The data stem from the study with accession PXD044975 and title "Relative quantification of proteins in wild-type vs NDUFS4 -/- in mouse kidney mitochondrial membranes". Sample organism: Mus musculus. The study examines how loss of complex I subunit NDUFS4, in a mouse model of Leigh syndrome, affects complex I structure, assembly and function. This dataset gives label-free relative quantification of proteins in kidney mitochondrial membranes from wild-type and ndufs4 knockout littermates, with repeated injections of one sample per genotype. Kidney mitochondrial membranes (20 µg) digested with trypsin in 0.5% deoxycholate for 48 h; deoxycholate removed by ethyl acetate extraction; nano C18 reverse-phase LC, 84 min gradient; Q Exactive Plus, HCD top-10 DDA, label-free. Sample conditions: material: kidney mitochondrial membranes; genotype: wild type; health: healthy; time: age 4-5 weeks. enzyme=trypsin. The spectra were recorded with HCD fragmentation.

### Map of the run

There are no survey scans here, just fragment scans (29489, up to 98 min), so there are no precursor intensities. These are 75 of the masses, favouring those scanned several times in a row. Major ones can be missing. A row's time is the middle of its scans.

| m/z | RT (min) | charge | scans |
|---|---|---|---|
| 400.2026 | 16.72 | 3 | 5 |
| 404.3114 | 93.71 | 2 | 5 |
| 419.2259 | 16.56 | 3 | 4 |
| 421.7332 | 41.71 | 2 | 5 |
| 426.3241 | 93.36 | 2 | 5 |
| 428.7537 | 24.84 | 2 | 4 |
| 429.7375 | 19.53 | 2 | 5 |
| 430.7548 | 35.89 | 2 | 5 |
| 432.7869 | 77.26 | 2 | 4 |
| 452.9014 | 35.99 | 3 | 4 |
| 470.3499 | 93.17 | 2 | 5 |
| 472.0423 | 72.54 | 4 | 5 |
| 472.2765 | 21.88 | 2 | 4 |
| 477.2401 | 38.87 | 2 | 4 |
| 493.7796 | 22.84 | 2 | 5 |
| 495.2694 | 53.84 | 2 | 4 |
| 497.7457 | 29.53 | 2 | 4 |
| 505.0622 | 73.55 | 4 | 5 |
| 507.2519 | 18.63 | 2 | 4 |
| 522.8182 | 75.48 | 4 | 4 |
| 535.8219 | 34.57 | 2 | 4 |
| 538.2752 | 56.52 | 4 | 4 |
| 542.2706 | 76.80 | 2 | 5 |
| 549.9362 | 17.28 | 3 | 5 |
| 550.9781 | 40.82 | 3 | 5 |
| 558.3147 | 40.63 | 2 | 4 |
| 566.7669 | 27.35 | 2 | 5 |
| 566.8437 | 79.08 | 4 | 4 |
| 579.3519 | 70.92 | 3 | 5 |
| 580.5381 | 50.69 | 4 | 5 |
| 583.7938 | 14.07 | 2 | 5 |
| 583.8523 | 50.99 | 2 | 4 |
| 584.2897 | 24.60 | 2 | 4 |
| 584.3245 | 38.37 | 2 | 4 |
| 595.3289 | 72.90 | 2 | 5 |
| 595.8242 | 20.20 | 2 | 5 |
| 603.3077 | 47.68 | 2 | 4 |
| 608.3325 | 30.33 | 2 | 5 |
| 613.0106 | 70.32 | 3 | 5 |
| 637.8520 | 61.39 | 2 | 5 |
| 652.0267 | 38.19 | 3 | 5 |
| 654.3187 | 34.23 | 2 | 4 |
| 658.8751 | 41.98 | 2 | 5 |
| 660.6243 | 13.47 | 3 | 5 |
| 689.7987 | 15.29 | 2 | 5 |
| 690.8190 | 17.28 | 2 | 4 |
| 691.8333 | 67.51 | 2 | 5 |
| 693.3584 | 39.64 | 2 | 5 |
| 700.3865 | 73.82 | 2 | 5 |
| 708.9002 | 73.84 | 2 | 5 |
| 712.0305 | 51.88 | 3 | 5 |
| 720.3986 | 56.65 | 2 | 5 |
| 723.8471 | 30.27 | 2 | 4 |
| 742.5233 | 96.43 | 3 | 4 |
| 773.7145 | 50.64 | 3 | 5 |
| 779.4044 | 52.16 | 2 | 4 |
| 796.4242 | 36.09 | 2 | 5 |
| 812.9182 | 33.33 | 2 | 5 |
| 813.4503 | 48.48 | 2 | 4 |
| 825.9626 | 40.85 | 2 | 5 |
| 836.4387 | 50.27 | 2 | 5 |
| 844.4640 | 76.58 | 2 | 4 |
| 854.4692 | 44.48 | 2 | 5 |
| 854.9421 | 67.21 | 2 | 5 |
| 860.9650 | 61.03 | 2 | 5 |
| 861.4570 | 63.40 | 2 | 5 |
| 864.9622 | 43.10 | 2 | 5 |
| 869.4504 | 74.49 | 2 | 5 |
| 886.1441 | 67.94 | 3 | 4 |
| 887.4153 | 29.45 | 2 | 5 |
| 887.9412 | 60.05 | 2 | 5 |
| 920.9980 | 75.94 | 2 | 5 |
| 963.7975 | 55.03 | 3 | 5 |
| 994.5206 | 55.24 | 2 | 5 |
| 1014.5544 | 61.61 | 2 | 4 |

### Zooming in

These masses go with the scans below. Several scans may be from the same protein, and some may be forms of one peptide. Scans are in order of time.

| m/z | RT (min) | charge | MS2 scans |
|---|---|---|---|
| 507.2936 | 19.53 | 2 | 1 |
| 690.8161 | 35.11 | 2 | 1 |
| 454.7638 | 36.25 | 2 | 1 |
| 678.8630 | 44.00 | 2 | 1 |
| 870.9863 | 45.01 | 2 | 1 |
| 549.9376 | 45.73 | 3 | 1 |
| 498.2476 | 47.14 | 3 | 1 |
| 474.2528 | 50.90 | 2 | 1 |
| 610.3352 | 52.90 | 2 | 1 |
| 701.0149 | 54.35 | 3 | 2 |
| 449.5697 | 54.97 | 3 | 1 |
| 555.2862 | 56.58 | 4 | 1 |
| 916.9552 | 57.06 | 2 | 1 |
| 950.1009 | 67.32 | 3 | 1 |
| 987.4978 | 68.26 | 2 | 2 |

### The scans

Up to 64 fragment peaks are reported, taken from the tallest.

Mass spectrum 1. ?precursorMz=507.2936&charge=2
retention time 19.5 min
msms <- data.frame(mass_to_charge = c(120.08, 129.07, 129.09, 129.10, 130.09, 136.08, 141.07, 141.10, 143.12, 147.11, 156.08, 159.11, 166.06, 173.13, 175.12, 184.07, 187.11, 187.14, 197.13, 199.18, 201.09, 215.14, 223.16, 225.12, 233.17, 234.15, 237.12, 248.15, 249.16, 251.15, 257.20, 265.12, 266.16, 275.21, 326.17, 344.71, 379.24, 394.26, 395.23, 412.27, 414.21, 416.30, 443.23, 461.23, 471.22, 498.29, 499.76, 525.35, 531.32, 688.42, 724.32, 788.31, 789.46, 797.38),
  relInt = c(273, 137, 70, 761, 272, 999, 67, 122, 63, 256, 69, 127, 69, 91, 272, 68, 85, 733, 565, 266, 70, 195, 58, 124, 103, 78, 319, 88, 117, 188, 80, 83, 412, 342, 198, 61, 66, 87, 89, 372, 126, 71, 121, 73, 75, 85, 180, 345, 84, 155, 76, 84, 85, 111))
Top candidate: [Gln->pyro-Glu]-QLTYIHKK (99%)
From: Peroxisomal carnitine O-octanoyltransferase (Crot, Q9DC50)
Labelled peaks: y1-H2O+ = 129.10, y1-NH3+ = 130.09, immonium Y = 136.08, y1+ = 147.11, a2+ = 197.13, b2+ = 225.12, y2-H2O+ = 257.20, y2+ = 275.21, b3+ = 326.17, y5++ = 344.71, internal IHK = 379.24, y3-H2O+ = 394.26, y6++ = 395.23, y3+ = 412.27, internal YIH = 414.21, b4-H2O+ = 471.22, precursor-H2O++ = 498.29, y4+ = 525.35, y5+ = 688.42, y6+ = 789.46

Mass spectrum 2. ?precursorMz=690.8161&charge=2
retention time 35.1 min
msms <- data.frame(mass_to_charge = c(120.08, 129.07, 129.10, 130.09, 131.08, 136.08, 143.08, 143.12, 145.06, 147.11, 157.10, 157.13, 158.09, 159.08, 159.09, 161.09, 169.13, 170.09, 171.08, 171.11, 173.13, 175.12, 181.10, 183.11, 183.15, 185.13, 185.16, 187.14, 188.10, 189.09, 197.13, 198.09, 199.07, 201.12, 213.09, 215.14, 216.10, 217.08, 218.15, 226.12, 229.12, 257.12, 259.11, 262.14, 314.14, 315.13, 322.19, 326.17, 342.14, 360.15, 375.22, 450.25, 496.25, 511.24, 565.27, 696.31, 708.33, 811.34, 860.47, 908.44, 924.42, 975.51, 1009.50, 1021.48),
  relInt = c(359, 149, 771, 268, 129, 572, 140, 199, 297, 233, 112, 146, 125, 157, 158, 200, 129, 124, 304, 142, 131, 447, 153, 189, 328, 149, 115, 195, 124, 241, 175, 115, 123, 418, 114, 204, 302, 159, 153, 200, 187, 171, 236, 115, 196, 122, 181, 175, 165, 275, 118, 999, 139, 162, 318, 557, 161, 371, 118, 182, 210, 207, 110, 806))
Top candidate: SGNTPLDMN[Deamidated]QFR (98%)
From: Peroxisomal carnitine O-octanoyltransferase (Crot, Q9DC50)
Labelled peaks: immonium F = 120.08, b2+ = 145.06, y1-NH3+ = 158.09, y1+ = 175.12, b3+ = 259.11, y2+ = 322.19, internal PLD = 326.17, b4-H2O+ = 342.14, b4+ = 360.15, y3+ = 450.25, y8++ = 511.24, y4+ = 565.27, y5+ = 696.31, y6+ = 811.34, y7+ = 924.42, y8+ = 1021.48

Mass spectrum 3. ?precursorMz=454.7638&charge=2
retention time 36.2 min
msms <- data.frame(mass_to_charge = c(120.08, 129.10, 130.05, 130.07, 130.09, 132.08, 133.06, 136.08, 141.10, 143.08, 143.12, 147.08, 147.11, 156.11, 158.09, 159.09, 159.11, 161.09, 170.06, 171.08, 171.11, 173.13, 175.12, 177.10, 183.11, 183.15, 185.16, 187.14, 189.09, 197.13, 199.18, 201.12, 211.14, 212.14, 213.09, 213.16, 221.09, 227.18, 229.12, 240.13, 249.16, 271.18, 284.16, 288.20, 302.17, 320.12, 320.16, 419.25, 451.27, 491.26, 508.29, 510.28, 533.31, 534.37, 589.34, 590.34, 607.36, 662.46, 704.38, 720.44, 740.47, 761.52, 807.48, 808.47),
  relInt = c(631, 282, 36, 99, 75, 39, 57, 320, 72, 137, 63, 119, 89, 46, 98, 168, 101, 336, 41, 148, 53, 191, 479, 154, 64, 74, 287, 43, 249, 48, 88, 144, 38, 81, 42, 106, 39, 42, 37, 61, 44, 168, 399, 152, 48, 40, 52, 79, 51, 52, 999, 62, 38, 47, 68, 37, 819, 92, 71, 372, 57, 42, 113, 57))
Top candidate: TSLVGYLR (99%)
From: Peroxisomal carnitine O-octanoyltransferase (Crot, Q9DC50)
Labelled peaks: immonium Y = 136.08, y1-NH3+ = 158.09, a2+ = 161.09, b2-H2O+ = 171.08, internal SL-CO = 173.13, y1+ = 175.12, internal SL-H2O = 183.11, internal LV-CO = 185.16, b2+ = 189.09, internal SL = 201.12, internal LV = 213.16, internal GY = 221.09, y2-NH3+ = 271.18, b3-H2O+ = 284.16, y2+ = 288.20, b3+ = 302.17, internal VGY = 320.16, y3+ = 451.27, y4-NH3+ = 491.26, y4+ = 508.29, y5+ = 607.36, y6+ = 720.44, y7+ = 807.48

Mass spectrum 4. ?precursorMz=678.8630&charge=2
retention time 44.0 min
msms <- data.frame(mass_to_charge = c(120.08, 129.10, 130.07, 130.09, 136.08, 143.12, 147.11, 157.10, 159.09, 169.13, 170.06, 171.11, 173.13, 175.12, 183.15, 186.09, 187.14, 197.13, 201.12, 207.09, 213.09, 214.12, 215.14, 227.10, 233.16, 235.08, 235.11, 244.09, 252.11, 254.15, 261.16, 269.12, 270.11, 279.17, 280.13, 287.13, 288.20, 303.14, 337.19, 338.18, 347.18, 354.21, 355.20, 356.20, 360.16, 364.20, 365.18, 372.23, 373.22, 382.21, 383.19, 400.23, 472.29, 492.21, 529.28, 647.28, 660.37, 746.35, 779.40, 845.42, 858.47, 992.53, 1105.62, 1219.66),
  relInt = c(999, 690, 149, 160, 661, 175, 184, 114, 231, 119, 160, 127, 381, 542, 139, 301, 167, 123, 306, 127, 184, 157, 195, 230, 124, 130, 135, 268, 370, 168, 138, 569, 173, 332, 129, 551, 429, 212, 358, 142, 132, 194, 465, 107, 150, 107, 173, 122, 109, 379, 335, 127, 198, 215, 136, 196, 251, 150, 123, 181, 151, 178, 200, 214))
Top candidate: HNLNYWQLLR (99%)
From: Peroxisomal carnitine O-octanoyltransferase (Crot, Q9DC50)
Labelled peaks: immonium Y = 136.08, immonium W = 159.09, y1+ = 175.12, b2-NH3+ = 235.08, b2+ = 252.11, y2+ = 288.20, b3-H2O+ = 347.18, y7+ = 992.53, y8+ = 1105.62, y9+ = 1219.66

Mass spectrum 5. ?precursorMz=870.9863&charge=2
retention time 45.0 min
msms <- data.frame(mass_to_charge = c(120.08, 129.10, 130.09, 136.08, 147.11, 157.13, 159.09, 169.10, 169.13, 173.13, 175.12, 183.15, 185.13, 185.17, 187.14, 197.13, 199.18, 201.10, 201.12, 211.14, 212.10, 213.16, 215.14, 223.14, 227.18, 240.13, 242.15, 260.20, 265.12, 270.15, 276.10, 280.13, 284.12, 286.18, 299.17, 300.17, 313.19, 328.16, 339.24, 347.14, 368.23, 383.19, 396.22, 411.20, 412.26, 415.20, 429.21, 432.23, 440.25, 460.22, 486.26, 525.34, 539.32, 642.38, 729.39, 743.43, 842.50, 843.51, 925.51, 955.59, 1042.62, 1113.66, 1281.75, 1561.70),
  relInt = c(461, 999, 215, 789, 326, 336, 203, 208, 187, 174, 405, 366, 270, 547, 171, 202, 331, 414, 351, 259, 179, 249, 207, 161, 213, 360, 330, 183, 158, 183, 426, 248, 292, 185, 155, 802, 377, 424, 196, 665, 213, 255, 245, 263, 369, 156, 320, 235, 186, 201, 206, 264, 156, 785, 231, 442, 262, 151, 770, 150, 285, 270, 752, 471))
Top candidate: AIAGM[Oxidation]PAASLVTPADVIK (99%)
From: Electrogenic aspartate/glutamate antiporter SLC25A13, mitochondrial (Slc25a13, Q9QXX4)
Labelled peaks: y1-H2O+ = 129.10, y1-NH3+ = 130.09, y1+ = 147.11, a2+ = 157.13, b2+ = 185.13, internal PAA = 240.13, internal IAG = 242.15, y2+ = 260.20, internal TPA = 270.15, internal AGM[Oxidation] = 276.10, internal PAD = 284.12, b4+ = 313.19, internal PADV = 383.19, b5-CH4SO+ = 396.22, a5+ = 432.23, internal PAASL = 440.25, b5+ = 460.22, internal PAASLV = 539.32, y6+ = 642.38, y7+ = 743.43, y8+ = 842.50, y9+ = 955.59, y10+ = 1042.62, y11+ = 1113.66, y13+ = 1281.75

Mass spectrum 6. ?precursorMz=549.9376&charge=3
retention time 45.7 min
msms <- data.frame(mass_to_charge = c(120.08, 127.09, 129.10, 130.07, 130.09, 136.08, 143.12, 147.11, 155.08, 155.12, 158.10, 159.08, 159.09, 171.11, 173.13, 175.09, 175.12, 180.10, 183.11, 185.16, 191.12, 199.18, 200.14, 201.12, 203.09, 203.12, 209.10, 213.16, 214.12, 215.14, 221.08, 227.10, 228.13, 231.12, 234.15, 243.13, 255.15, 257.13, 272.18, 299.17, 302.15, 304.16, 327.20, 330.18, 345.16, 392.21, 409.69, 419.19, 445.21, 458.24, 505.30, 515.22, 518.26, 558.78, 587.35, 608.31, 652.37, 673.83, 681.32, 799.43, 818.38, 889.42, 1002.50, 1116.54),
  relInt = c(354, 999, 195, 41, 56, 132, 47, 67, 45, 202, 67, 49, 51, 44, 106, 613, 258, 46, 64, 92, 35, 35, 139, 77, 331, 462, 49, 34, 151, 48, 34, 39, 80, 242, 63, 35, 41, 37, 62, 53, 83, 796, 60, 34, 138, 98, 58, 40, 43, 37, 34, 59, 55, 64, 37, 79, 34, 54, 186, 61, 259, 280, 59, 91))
Top candidate: AMVMVNIAHYVDER (99%)
From: Peroxisomal carnitine O-octanoyltransferase (Crot, Q9DC50)
Labelled peaks: immonium Y = 136.08, a2+ = 175.09, y1+ = 175.12, internal NI-CO = 200.14, b2+ = 203.09, internal MV-CO = 203.12, internal AH = 209.10, internal VN = 214.12, internal NI = 228.13, internal MV = 231.12, internal NIA = 299.17, b3+ = 302.15, y2+ = 304.16, internal VNI = 327.20, internal VMV = 330.18, internal MVN = 345.16, y6++ = 409.69, y3+ = 419.19, y7++ = 445.21, internal MVNI = 458.24, internal HYVD = 515.22, y4+ = 518.26, y9++ = 558.78, y10++ = 608.31, y11++ = 673.83, y5+ = 681.32, y6+ = 818.38, y7+ = 889.42, y8+ = 1002.50, y9+ = 1116.54

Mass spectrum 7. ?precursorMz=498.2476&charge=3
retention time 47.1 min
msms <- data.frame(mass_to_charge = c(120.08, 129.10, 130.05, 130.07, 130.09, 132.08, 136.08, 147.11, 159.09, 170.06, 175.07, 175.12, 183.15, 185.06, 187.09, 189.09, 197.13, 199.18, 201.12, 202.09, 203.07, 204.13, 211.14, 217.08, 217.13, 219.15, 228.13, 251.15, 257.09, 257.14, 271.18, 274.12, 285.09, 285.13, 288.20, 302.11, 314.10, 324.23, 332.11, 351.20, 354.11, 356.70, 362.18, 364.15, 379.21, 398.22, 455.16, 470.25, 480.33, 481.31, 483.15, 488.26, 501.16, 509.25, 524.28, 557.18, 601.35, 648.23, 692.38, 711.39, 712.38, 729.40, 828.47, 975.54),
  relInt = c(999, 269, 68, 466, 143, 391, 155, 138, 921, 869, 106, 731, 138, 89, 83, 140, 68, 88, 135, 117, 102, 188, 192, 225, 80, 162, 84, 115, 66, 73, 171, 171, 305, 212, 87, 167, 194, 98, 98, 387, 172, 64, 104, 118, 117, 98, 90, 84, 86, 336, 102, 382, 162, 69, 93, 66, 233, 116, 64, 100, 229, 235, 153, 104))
Top candidate: WDSEFVQLHFGK (99%)
From: Electrogenic aspartate/glutamate antiporter SLC25A13, mitochondrial (Slc25a13, Q9QXX4)
Labelled peaks: immonium F = 120.08, y1-H2O+ = 129.10, y1-NH3+ = 130.09, y1+ = 147.11, immonium W = 159.09, y2+ = 204.13, a2+ = 274.12, b2+ = 302.11, internal DSE-H2O = 314.10, internal DSE = 332.11, y3+ = 351.20, y6-NH3++ = 356.70, internal SEF = 364.15, internal QLH = 379.21, internal LHF = 398.22, y4-H2O+ = 470.25, y4+ = 488.26, y5+ = 601.35, y6-NH3+ = 712.38, y6+ = 729.40, y7+ = 828.47, y8+ = 975.54

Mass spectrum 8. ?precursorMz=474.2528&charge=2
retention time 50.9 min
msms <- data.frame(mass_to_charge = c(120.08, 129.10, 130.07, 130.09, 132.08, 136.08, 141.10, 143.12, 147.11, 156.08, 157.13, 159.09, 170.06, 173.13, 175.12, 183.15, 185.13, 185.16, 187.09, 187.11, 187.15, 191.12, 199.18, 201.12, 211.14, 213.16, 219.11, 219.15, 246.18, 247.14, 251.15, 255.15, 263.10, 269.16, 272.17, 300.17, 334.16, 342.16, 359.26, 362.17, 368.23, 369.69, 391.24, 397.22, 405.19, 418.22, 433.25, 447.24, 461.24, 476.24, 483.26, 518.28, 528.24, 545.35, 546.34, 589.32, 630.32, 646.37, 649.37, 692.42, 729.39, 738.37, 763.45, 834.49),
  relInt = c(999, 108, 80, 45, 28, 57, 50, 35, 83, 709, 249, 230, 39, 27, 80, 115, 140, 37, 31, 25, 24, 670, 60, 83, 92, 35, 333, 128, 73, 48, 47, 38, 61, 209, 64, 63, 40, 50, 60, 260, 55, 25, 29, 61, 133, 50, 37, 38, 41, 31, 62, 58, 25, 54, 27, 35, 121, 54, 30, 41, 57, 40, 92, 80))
Top candidate: AFVFDVLH (99%)
From: Peroxisomal carnitine O-octanoyltransferase (Crot, Q9DC50)
Labelled peaks: immonium F = 120.08, y1+ = 156.08, internal VL-CO = 185.16, a2+ = 191.12, internal VL = 213.16, b2+ = 219.11, internal FV-CO = 219.15, internal FV = 247.14, y2-H2O+ = 251.15, internal FD = 263.10, y2+ = 269.16, b3-H2O+ = 300.17, internal VFD = 362.17, y3+ = 368.23, b4-H2O+ = 447.24, internal VFDV = 461.24, y4+ = 483.26, y5+ = 630.32, y6+ = 729.39

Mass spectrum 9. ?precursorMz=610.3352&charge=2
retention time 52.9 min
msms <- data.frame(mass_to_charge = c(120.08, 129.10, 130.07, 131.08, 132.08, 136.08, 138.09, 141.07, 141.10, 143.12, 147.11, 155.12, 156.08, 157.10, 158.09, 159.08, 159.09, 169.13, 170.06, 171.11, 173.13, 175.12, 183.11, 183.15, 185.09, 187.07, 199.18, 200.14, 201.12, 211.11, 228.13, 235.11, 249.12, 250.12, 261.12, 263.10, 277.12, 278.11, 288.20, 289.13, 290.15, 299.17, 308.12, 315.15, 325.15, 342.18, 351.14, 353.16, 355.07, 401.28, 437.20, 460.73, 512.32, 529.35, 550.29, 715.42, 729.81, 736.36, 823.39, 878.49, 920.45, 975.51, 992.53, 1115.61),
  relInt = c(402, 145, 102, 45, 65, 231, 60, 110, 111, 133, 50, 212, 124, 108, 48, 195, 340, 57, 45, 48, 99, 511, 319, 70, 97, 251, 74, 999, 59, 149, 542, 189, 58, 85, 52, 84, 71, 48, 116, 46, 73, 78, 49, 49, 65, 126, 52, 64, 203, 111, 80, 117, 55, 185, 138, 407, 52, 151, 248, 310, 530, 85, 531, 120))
Relative to scan 4, the neutral mass is about 137.06 Da lighter. Recurring here: that scan's y1+, y2+ and y7+.
Top candidate: NLNYWQLLR (99%)
From: Peroxisomal carnitine O-octanoyltransferase (Crot, Q9DC50)
Labelled peaks: immonium Y = 136.08, y1-NH3+ = 158.09, immonium W = 159.09, y1+ = 175.12, a2+ = 200.14, b2-NH3+ = 211.11, b2+ = 228.13, internal NY-CO = 250.12, internal NY = 278.11, y2+ = 288.20, internal WQ = 315.15, b3-NH3+ = 325.15, b3+ = 342.18, y3+ = 401.28, y4-NH3+ = 512.32, y4+ = 529.35, y5+ = 715.42, y6+ = 878.49, y7-NH3+ = 975.51, y7+ = 992.53

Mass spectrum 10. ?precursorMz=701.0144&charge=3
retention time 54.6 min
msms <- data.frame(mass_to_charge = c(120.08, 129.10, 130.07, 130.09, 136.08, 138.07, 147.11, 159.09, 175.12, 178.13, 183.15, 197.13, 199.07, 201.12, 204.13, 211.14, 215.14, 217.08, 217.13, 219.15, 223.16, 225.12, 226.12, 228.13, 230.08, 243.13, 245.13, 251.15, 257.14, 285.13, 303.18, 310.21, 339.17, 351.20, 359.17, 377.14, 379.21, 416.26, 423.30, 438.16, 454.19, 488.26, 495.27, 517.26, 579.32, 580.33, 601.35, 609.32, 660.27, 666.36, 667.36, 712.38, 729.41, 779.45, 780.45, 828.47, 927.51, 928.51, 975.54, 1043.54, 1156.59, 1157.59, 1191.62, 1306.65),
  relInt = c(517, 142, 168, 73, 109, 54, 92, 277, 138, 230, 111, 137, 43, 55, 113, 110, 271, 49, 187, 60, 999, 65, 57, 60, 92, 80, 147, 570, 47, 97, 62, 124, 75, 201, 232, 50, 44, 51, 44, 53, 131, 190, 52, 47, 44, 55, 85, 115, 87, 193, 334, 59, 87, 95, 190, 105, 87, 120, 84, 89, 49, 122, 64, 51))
Against scan 7, this peptide measures about 608.30 Da heavier. Shared peaks include scan 7's y1+, y2+, y3+, y4+, y5+, y6+, y7+ and y8+.
Top candidate: HIPFNWDSEFVQLHFGK (99%)
From: Electrogenic aspartate/glutamate antiporter SLC25A13, mitochondrial (Slc25a13, Q9QXX4)
Labelled peaks: immonium F = 120.08, y1-H2O+ = 129.10, y1-NH3+ = 130.09, y1+ = 147.11, immonium W = 159.09, internal IP-CO = 183.15, internal SE-H2O = 199.07, y2+ = 204.13, internal IP = 211.14, internal SE = 217.08, internal PF-CO = 217.13, a2+ = 223.16, internal VQ = 228.13, internal PF = 245.13, b2+ = 251.15, internal HF-CO = 257.14, internal HF = 285.13, y3+ = 351.20, internal PFN = 359.17, internal QLH = 379.21, y4+ = 488.26, b4+ = 495.27, y5+ = 601.35, b5+ = 609.32, internal PFNWD = 660.27, y6-NH3+ = 712.38, y6+ = 729.41, y7+ = 828.47, y8+ = 975.54, y10+ = 1191.62, y11+ = 1306.65

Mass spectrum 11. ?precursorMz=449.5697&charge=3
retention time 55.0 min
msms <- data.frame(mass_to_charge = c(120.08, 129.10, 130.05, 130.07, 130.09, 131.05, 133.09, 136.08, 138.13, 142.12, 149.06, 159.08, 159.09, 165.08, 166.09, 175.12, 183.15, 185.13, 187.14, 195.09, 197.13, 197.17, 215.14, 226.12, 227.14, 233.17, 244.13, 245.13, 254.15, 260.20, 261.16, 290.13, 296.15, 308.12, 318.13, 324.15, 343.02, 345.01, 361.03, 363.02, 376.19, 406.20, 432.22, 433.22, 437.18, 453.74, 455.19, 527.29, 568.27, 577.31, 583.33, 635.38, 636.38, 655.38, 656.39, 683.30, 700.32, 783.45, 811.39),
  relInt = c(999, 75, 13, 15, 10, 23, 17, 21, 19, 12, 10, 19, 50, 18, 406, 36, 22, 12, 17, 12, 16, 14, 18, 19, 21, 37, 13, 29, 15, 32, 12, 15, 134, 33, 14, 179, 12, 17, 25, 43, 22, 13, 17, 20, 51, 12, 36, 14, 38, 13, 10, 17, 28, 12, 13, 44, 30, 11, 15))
Top candidate: HWMLDKLTGVF (98%)
From: Small ribosomal subunit protein eS4 (Rps4x, P62702)
Labelled peaks: immonium F = 120.08, internal TG = 159.08, immonium W = 159.09, y1+ = 166.09, internal LT-CO = 187.14, internal LT-H2O = 197.13, internal LT = 215.14, internal DK = 244.13, internal WM-CO = 290.13, a2+ = 296.15, internal WM = 318.13, b2+ = 324.15, b6++ = 406.20, b3-H2O+ = 437.18, b7-H2O++ = 453.74, b3+ = 455.19, b4+ = 568.27, b5+ = 683.30, b6+ = 811.39

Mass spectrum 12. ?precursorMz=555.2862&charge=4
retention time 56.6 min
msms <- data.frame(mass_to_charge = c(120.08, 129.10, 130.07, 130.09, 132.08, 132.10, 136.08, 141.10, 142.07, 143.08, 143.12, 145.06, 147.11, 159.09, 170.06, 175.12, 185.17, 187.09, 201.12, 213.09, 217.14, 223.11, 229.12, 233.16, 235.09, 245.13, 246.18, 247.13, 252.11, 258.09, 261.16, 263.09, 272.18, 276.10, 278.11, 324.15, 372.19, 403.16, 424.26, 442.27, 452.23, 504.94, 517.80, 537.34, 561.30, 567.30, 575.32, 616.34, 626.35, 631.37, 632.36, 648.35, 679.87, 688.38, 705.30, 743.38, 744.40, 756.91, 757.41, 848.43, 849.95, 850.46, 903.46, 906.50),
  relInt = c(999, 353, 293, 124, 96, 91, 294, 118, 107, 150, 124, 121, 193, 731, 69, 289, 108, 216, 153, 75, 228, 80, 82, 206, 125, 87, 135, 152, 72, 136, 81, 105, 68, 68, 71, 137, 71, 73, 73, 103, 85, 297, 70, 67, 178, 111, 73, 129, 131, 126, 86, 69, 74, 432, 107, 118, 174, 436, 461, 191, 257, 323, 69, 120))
Top candidate: GSMMLWHNLNYWQLLRR (99%)
From: Peroxisomal carnitine O-octanoyltransferase (Crot, Q9DC50)
Labelled peaks: immonium Y = 136.08, b2+ = 145.06, immonium W = 159.09, y1+ = 175.12, b3-H2O+ = 258.09, b3+ = 276.10, y11+++ = 504.94, y7++ = 517.80, y9++ = 631.37, y14+++ = 648.35, y10-NH3++ = 679.87, y10++ = 688.38, y11++ = 756.91, y11++ isotope = 757.41, y12++ = 849.95, y12++ isotope = 850.46, y13++ = 906.50

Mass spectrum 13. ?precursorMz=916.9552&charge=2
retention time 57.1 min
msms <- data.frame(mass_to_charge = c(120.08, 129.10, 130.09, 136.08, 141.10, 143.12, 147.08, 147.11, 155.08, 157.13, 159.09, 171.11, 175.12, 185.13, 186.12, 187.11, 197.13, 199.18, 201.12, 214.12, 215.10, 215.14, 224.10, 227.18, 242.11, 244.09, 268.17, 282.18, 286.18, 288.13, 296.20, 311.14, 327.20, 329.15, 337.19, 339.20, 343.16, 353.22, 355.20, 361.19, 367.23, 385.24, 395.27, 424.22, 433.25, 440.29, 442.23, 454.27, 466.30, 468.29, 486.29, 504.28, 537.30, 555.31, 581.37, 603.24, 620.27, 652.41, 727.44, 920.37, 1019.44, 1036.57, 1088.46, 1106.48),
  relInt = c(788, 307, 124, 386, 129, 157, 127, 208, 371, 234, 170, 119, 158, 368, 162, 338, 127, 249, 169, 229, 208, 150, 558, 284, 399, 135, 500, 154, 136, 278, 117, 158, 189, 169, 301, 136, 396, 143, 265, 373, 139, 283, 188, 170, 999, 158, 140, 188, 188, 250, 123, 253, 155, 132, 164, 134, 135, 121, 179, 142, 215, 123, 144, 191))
Top candidate: ASFANEDGQVSPGSLLLAG (85%)
From: Electrogenic aspartate/glutamate antiporter SLC25A13, mitochondrial (Slc25a13, Q9QXX4)
Labelled peaks: immonium F = 120.08, y2+ = 147.08, b3-H2O+ = 288.13, b6-NH3+ = 603.24, b6+ = 620.27, y8+ = 727.44, b9+ = 920.37, b10+ = 1019.44, b11-H2O+ = 1088.46, b11+ = 1106.48

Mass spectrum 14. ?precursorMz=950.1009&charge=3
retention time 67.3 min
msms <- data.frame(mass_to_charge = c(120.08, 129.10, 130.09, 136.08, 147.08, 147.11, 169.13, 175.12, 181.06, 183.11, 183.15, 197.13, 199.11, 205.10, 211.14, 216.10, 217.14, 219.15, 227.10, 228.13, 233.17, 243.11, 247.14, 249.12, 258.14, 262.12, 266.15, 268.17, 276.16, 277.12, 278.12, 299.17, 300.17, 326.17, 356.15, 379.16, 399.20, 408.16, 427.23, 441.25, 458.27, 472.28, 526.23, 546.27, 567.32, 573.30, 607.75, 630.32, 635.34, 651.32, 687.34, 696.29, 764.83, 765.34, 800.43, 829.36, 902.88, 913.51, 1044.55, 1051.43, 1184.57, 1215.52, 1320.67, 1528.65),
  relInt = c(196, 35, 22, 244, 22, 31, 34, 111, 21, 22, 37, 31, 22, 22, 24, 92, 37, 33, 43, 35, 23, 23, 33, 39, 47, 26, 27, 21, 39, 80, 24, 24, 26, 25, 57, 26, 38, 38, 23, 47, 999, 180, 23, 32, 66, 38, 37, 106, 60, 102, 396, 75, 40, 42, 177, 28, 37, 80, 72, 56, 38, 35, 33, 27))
Top candidate: DSSPHATPEEYSQVFEMLLGGDPSVR (90%)
From: Peroxisomal carnitine O-octanoyltransferase (Crot, Q9DC50)
Labelled peaks: immonium F = 120.08, immonium Y = 136.08, y1+ = 175.12, internal TP = 199.11, internal SQ = 216.10, internal VF-CO = 219.15, internal PE = 227.10, internal QV = 228.13, internal VF = 247.14, internal FE-CO = 249.12, internal FE = 277.12, internal PEE = 356.15, internal YSQ = 379.16, internal FEM = 408.16, y4-NH3+ = 441.25, y4+ = 458.27, b10++ = 526.23, y5+ = 573.30, b11++ = 607.75, y6+ = 630.32, y7+ = 687.34, b7+ = 696.29, b14++ = 764.83, y8+ = 800.43, b15-H2O++ = 829.36, b16++ = 902.88, y9+ = 913.51, y10+ = 1044.55, b10+ = 1051.43, y12+ = 1320.67, b14+ = 1528.65

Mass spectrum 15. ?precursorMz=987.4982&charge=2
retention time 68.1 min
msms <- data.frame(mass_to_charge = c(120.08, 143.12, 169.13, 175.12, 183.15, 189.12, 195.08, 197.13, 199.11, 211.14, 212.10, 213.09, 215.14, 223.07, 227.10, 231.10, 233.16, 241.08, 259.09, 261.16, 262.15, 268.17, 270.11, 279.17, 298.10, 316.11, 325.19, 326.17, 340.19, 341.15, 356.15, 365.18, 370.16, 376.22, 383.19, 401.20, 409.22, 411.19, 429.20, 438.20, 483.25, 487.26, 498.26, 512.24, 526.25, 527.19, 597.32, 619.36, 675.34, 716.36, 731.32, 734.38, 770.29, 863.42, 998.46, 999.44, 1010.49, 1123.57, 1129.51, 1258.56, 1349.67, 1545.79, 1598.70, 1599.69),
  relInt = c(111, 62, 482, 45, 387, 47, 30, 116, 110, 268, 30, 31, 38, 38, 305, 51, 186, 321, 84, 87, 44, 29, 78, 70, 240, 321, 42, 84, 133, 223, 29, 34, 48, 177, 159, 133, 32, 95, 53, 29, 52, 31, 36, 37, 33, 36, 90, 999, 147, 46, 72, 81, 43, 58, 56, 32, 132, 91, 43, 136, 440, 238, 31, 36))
Top candidate: EEGLPVPELFEDPLFSR (99%)
From: Peroxisomal carnitine O-octanoyltransferase (Crot, Q9DC50)
Labelled peaks: immonium F = 120.08, internal PV-CO = 169.13, y1+ = 175.12, internal LP-CO = 183.15, internal PV = 197.13, internal PE-CO = 199.11, internal LP = 211.14, internal DP = 213.09, internal PE = 227.10, a2+ = 231.10, internal LF-CO = 233.16, b2-H2O+ = 241.08, b2+ = 259.09, internal LF = 261.16, y2+ = 262.15, internal GLP = 268.17, b3-H2O+ = 298.10, b3+ = 316.11, internal VPE = 326.17, internal PEL = 340.19, a4+ = 401.20, y3+ = 409.22, b4-H2O+ = 411.19, b4+ = 429.20, internal PELF = 487.26, a5+ = 498.26, b5+ = 526.25, y5+ = 619.36, y11++ = 675.34, internal PELFED = 731.32, y6+ = 734.38, y7+ = 863.42, y8+ = 1010.49, y9+ = 1123.57, y11+ = 1349.67, y13+ = 1545.79

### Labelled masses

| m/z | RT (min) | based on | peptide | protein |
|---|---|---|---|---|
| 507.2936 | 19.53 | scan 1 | [Gln->pyro-Glu]-QLTYIHKK | Crot |
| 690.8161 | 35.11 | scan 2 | SGNTPLDMN[Deamidated]QFR | Crot |
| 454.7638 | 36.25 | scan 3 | TSLVGYLR | Crot |
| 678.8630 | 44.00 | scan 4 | HNLNYWQLLR | Crot |
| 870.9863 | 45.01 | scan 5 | AIAGM[Oxidation]PAASLVTPADVIK | Slc25a13 |
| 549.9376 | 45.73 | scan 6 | AMVMVNIAHYVDER | Crot |
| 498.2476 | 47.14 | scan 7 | WDSEFVQLHFGK | Slc25a13 |
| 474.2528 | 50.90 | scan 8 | AFVFDVLH | Crot |
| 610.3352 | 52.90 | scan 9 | NLNYWQLLR | Crot |
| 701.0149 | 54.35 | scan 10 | HIPFNWDSEFVQLHFGK | Slc25a13 |
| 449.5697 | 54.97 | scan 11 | HWMLDKLTGVF | Rps4x |
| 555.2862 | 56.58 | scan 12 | GSMMLWHNLNYWQLLRR | Crot |
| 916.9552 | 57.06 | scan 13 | ASFANEDGQVSPGSLLLAG | Slc25a13 |
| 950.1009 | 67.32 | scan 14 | DSSPHATPEEYSQVFEMLLGGDPSVR | Crot |
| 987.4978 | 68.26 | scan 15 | EEGLPVPELFEDPLFSR | Crot |

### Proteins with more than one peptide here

- Scans 1, 2, 3, 4, 6, 8, 9, 12, 14 and 15: 10 peptides of Peroxisomal carnitine O-octanoyltransferase (Crot, Q9DC50). These scans cover residues 125-141, 149-160, 200-207, 220-227, 280-305, 332-345, 516-532 and 543-550 of its 612 residues.
- Scans 5, 7, 10 and 13: 4 peptides of Electrogenic aspartate/glutamate antiporter SLC25A13, mitochondrial (Slc25a13, Q9QXX4). These scans cover residues 124-140 and 510-546 of its 676 residues.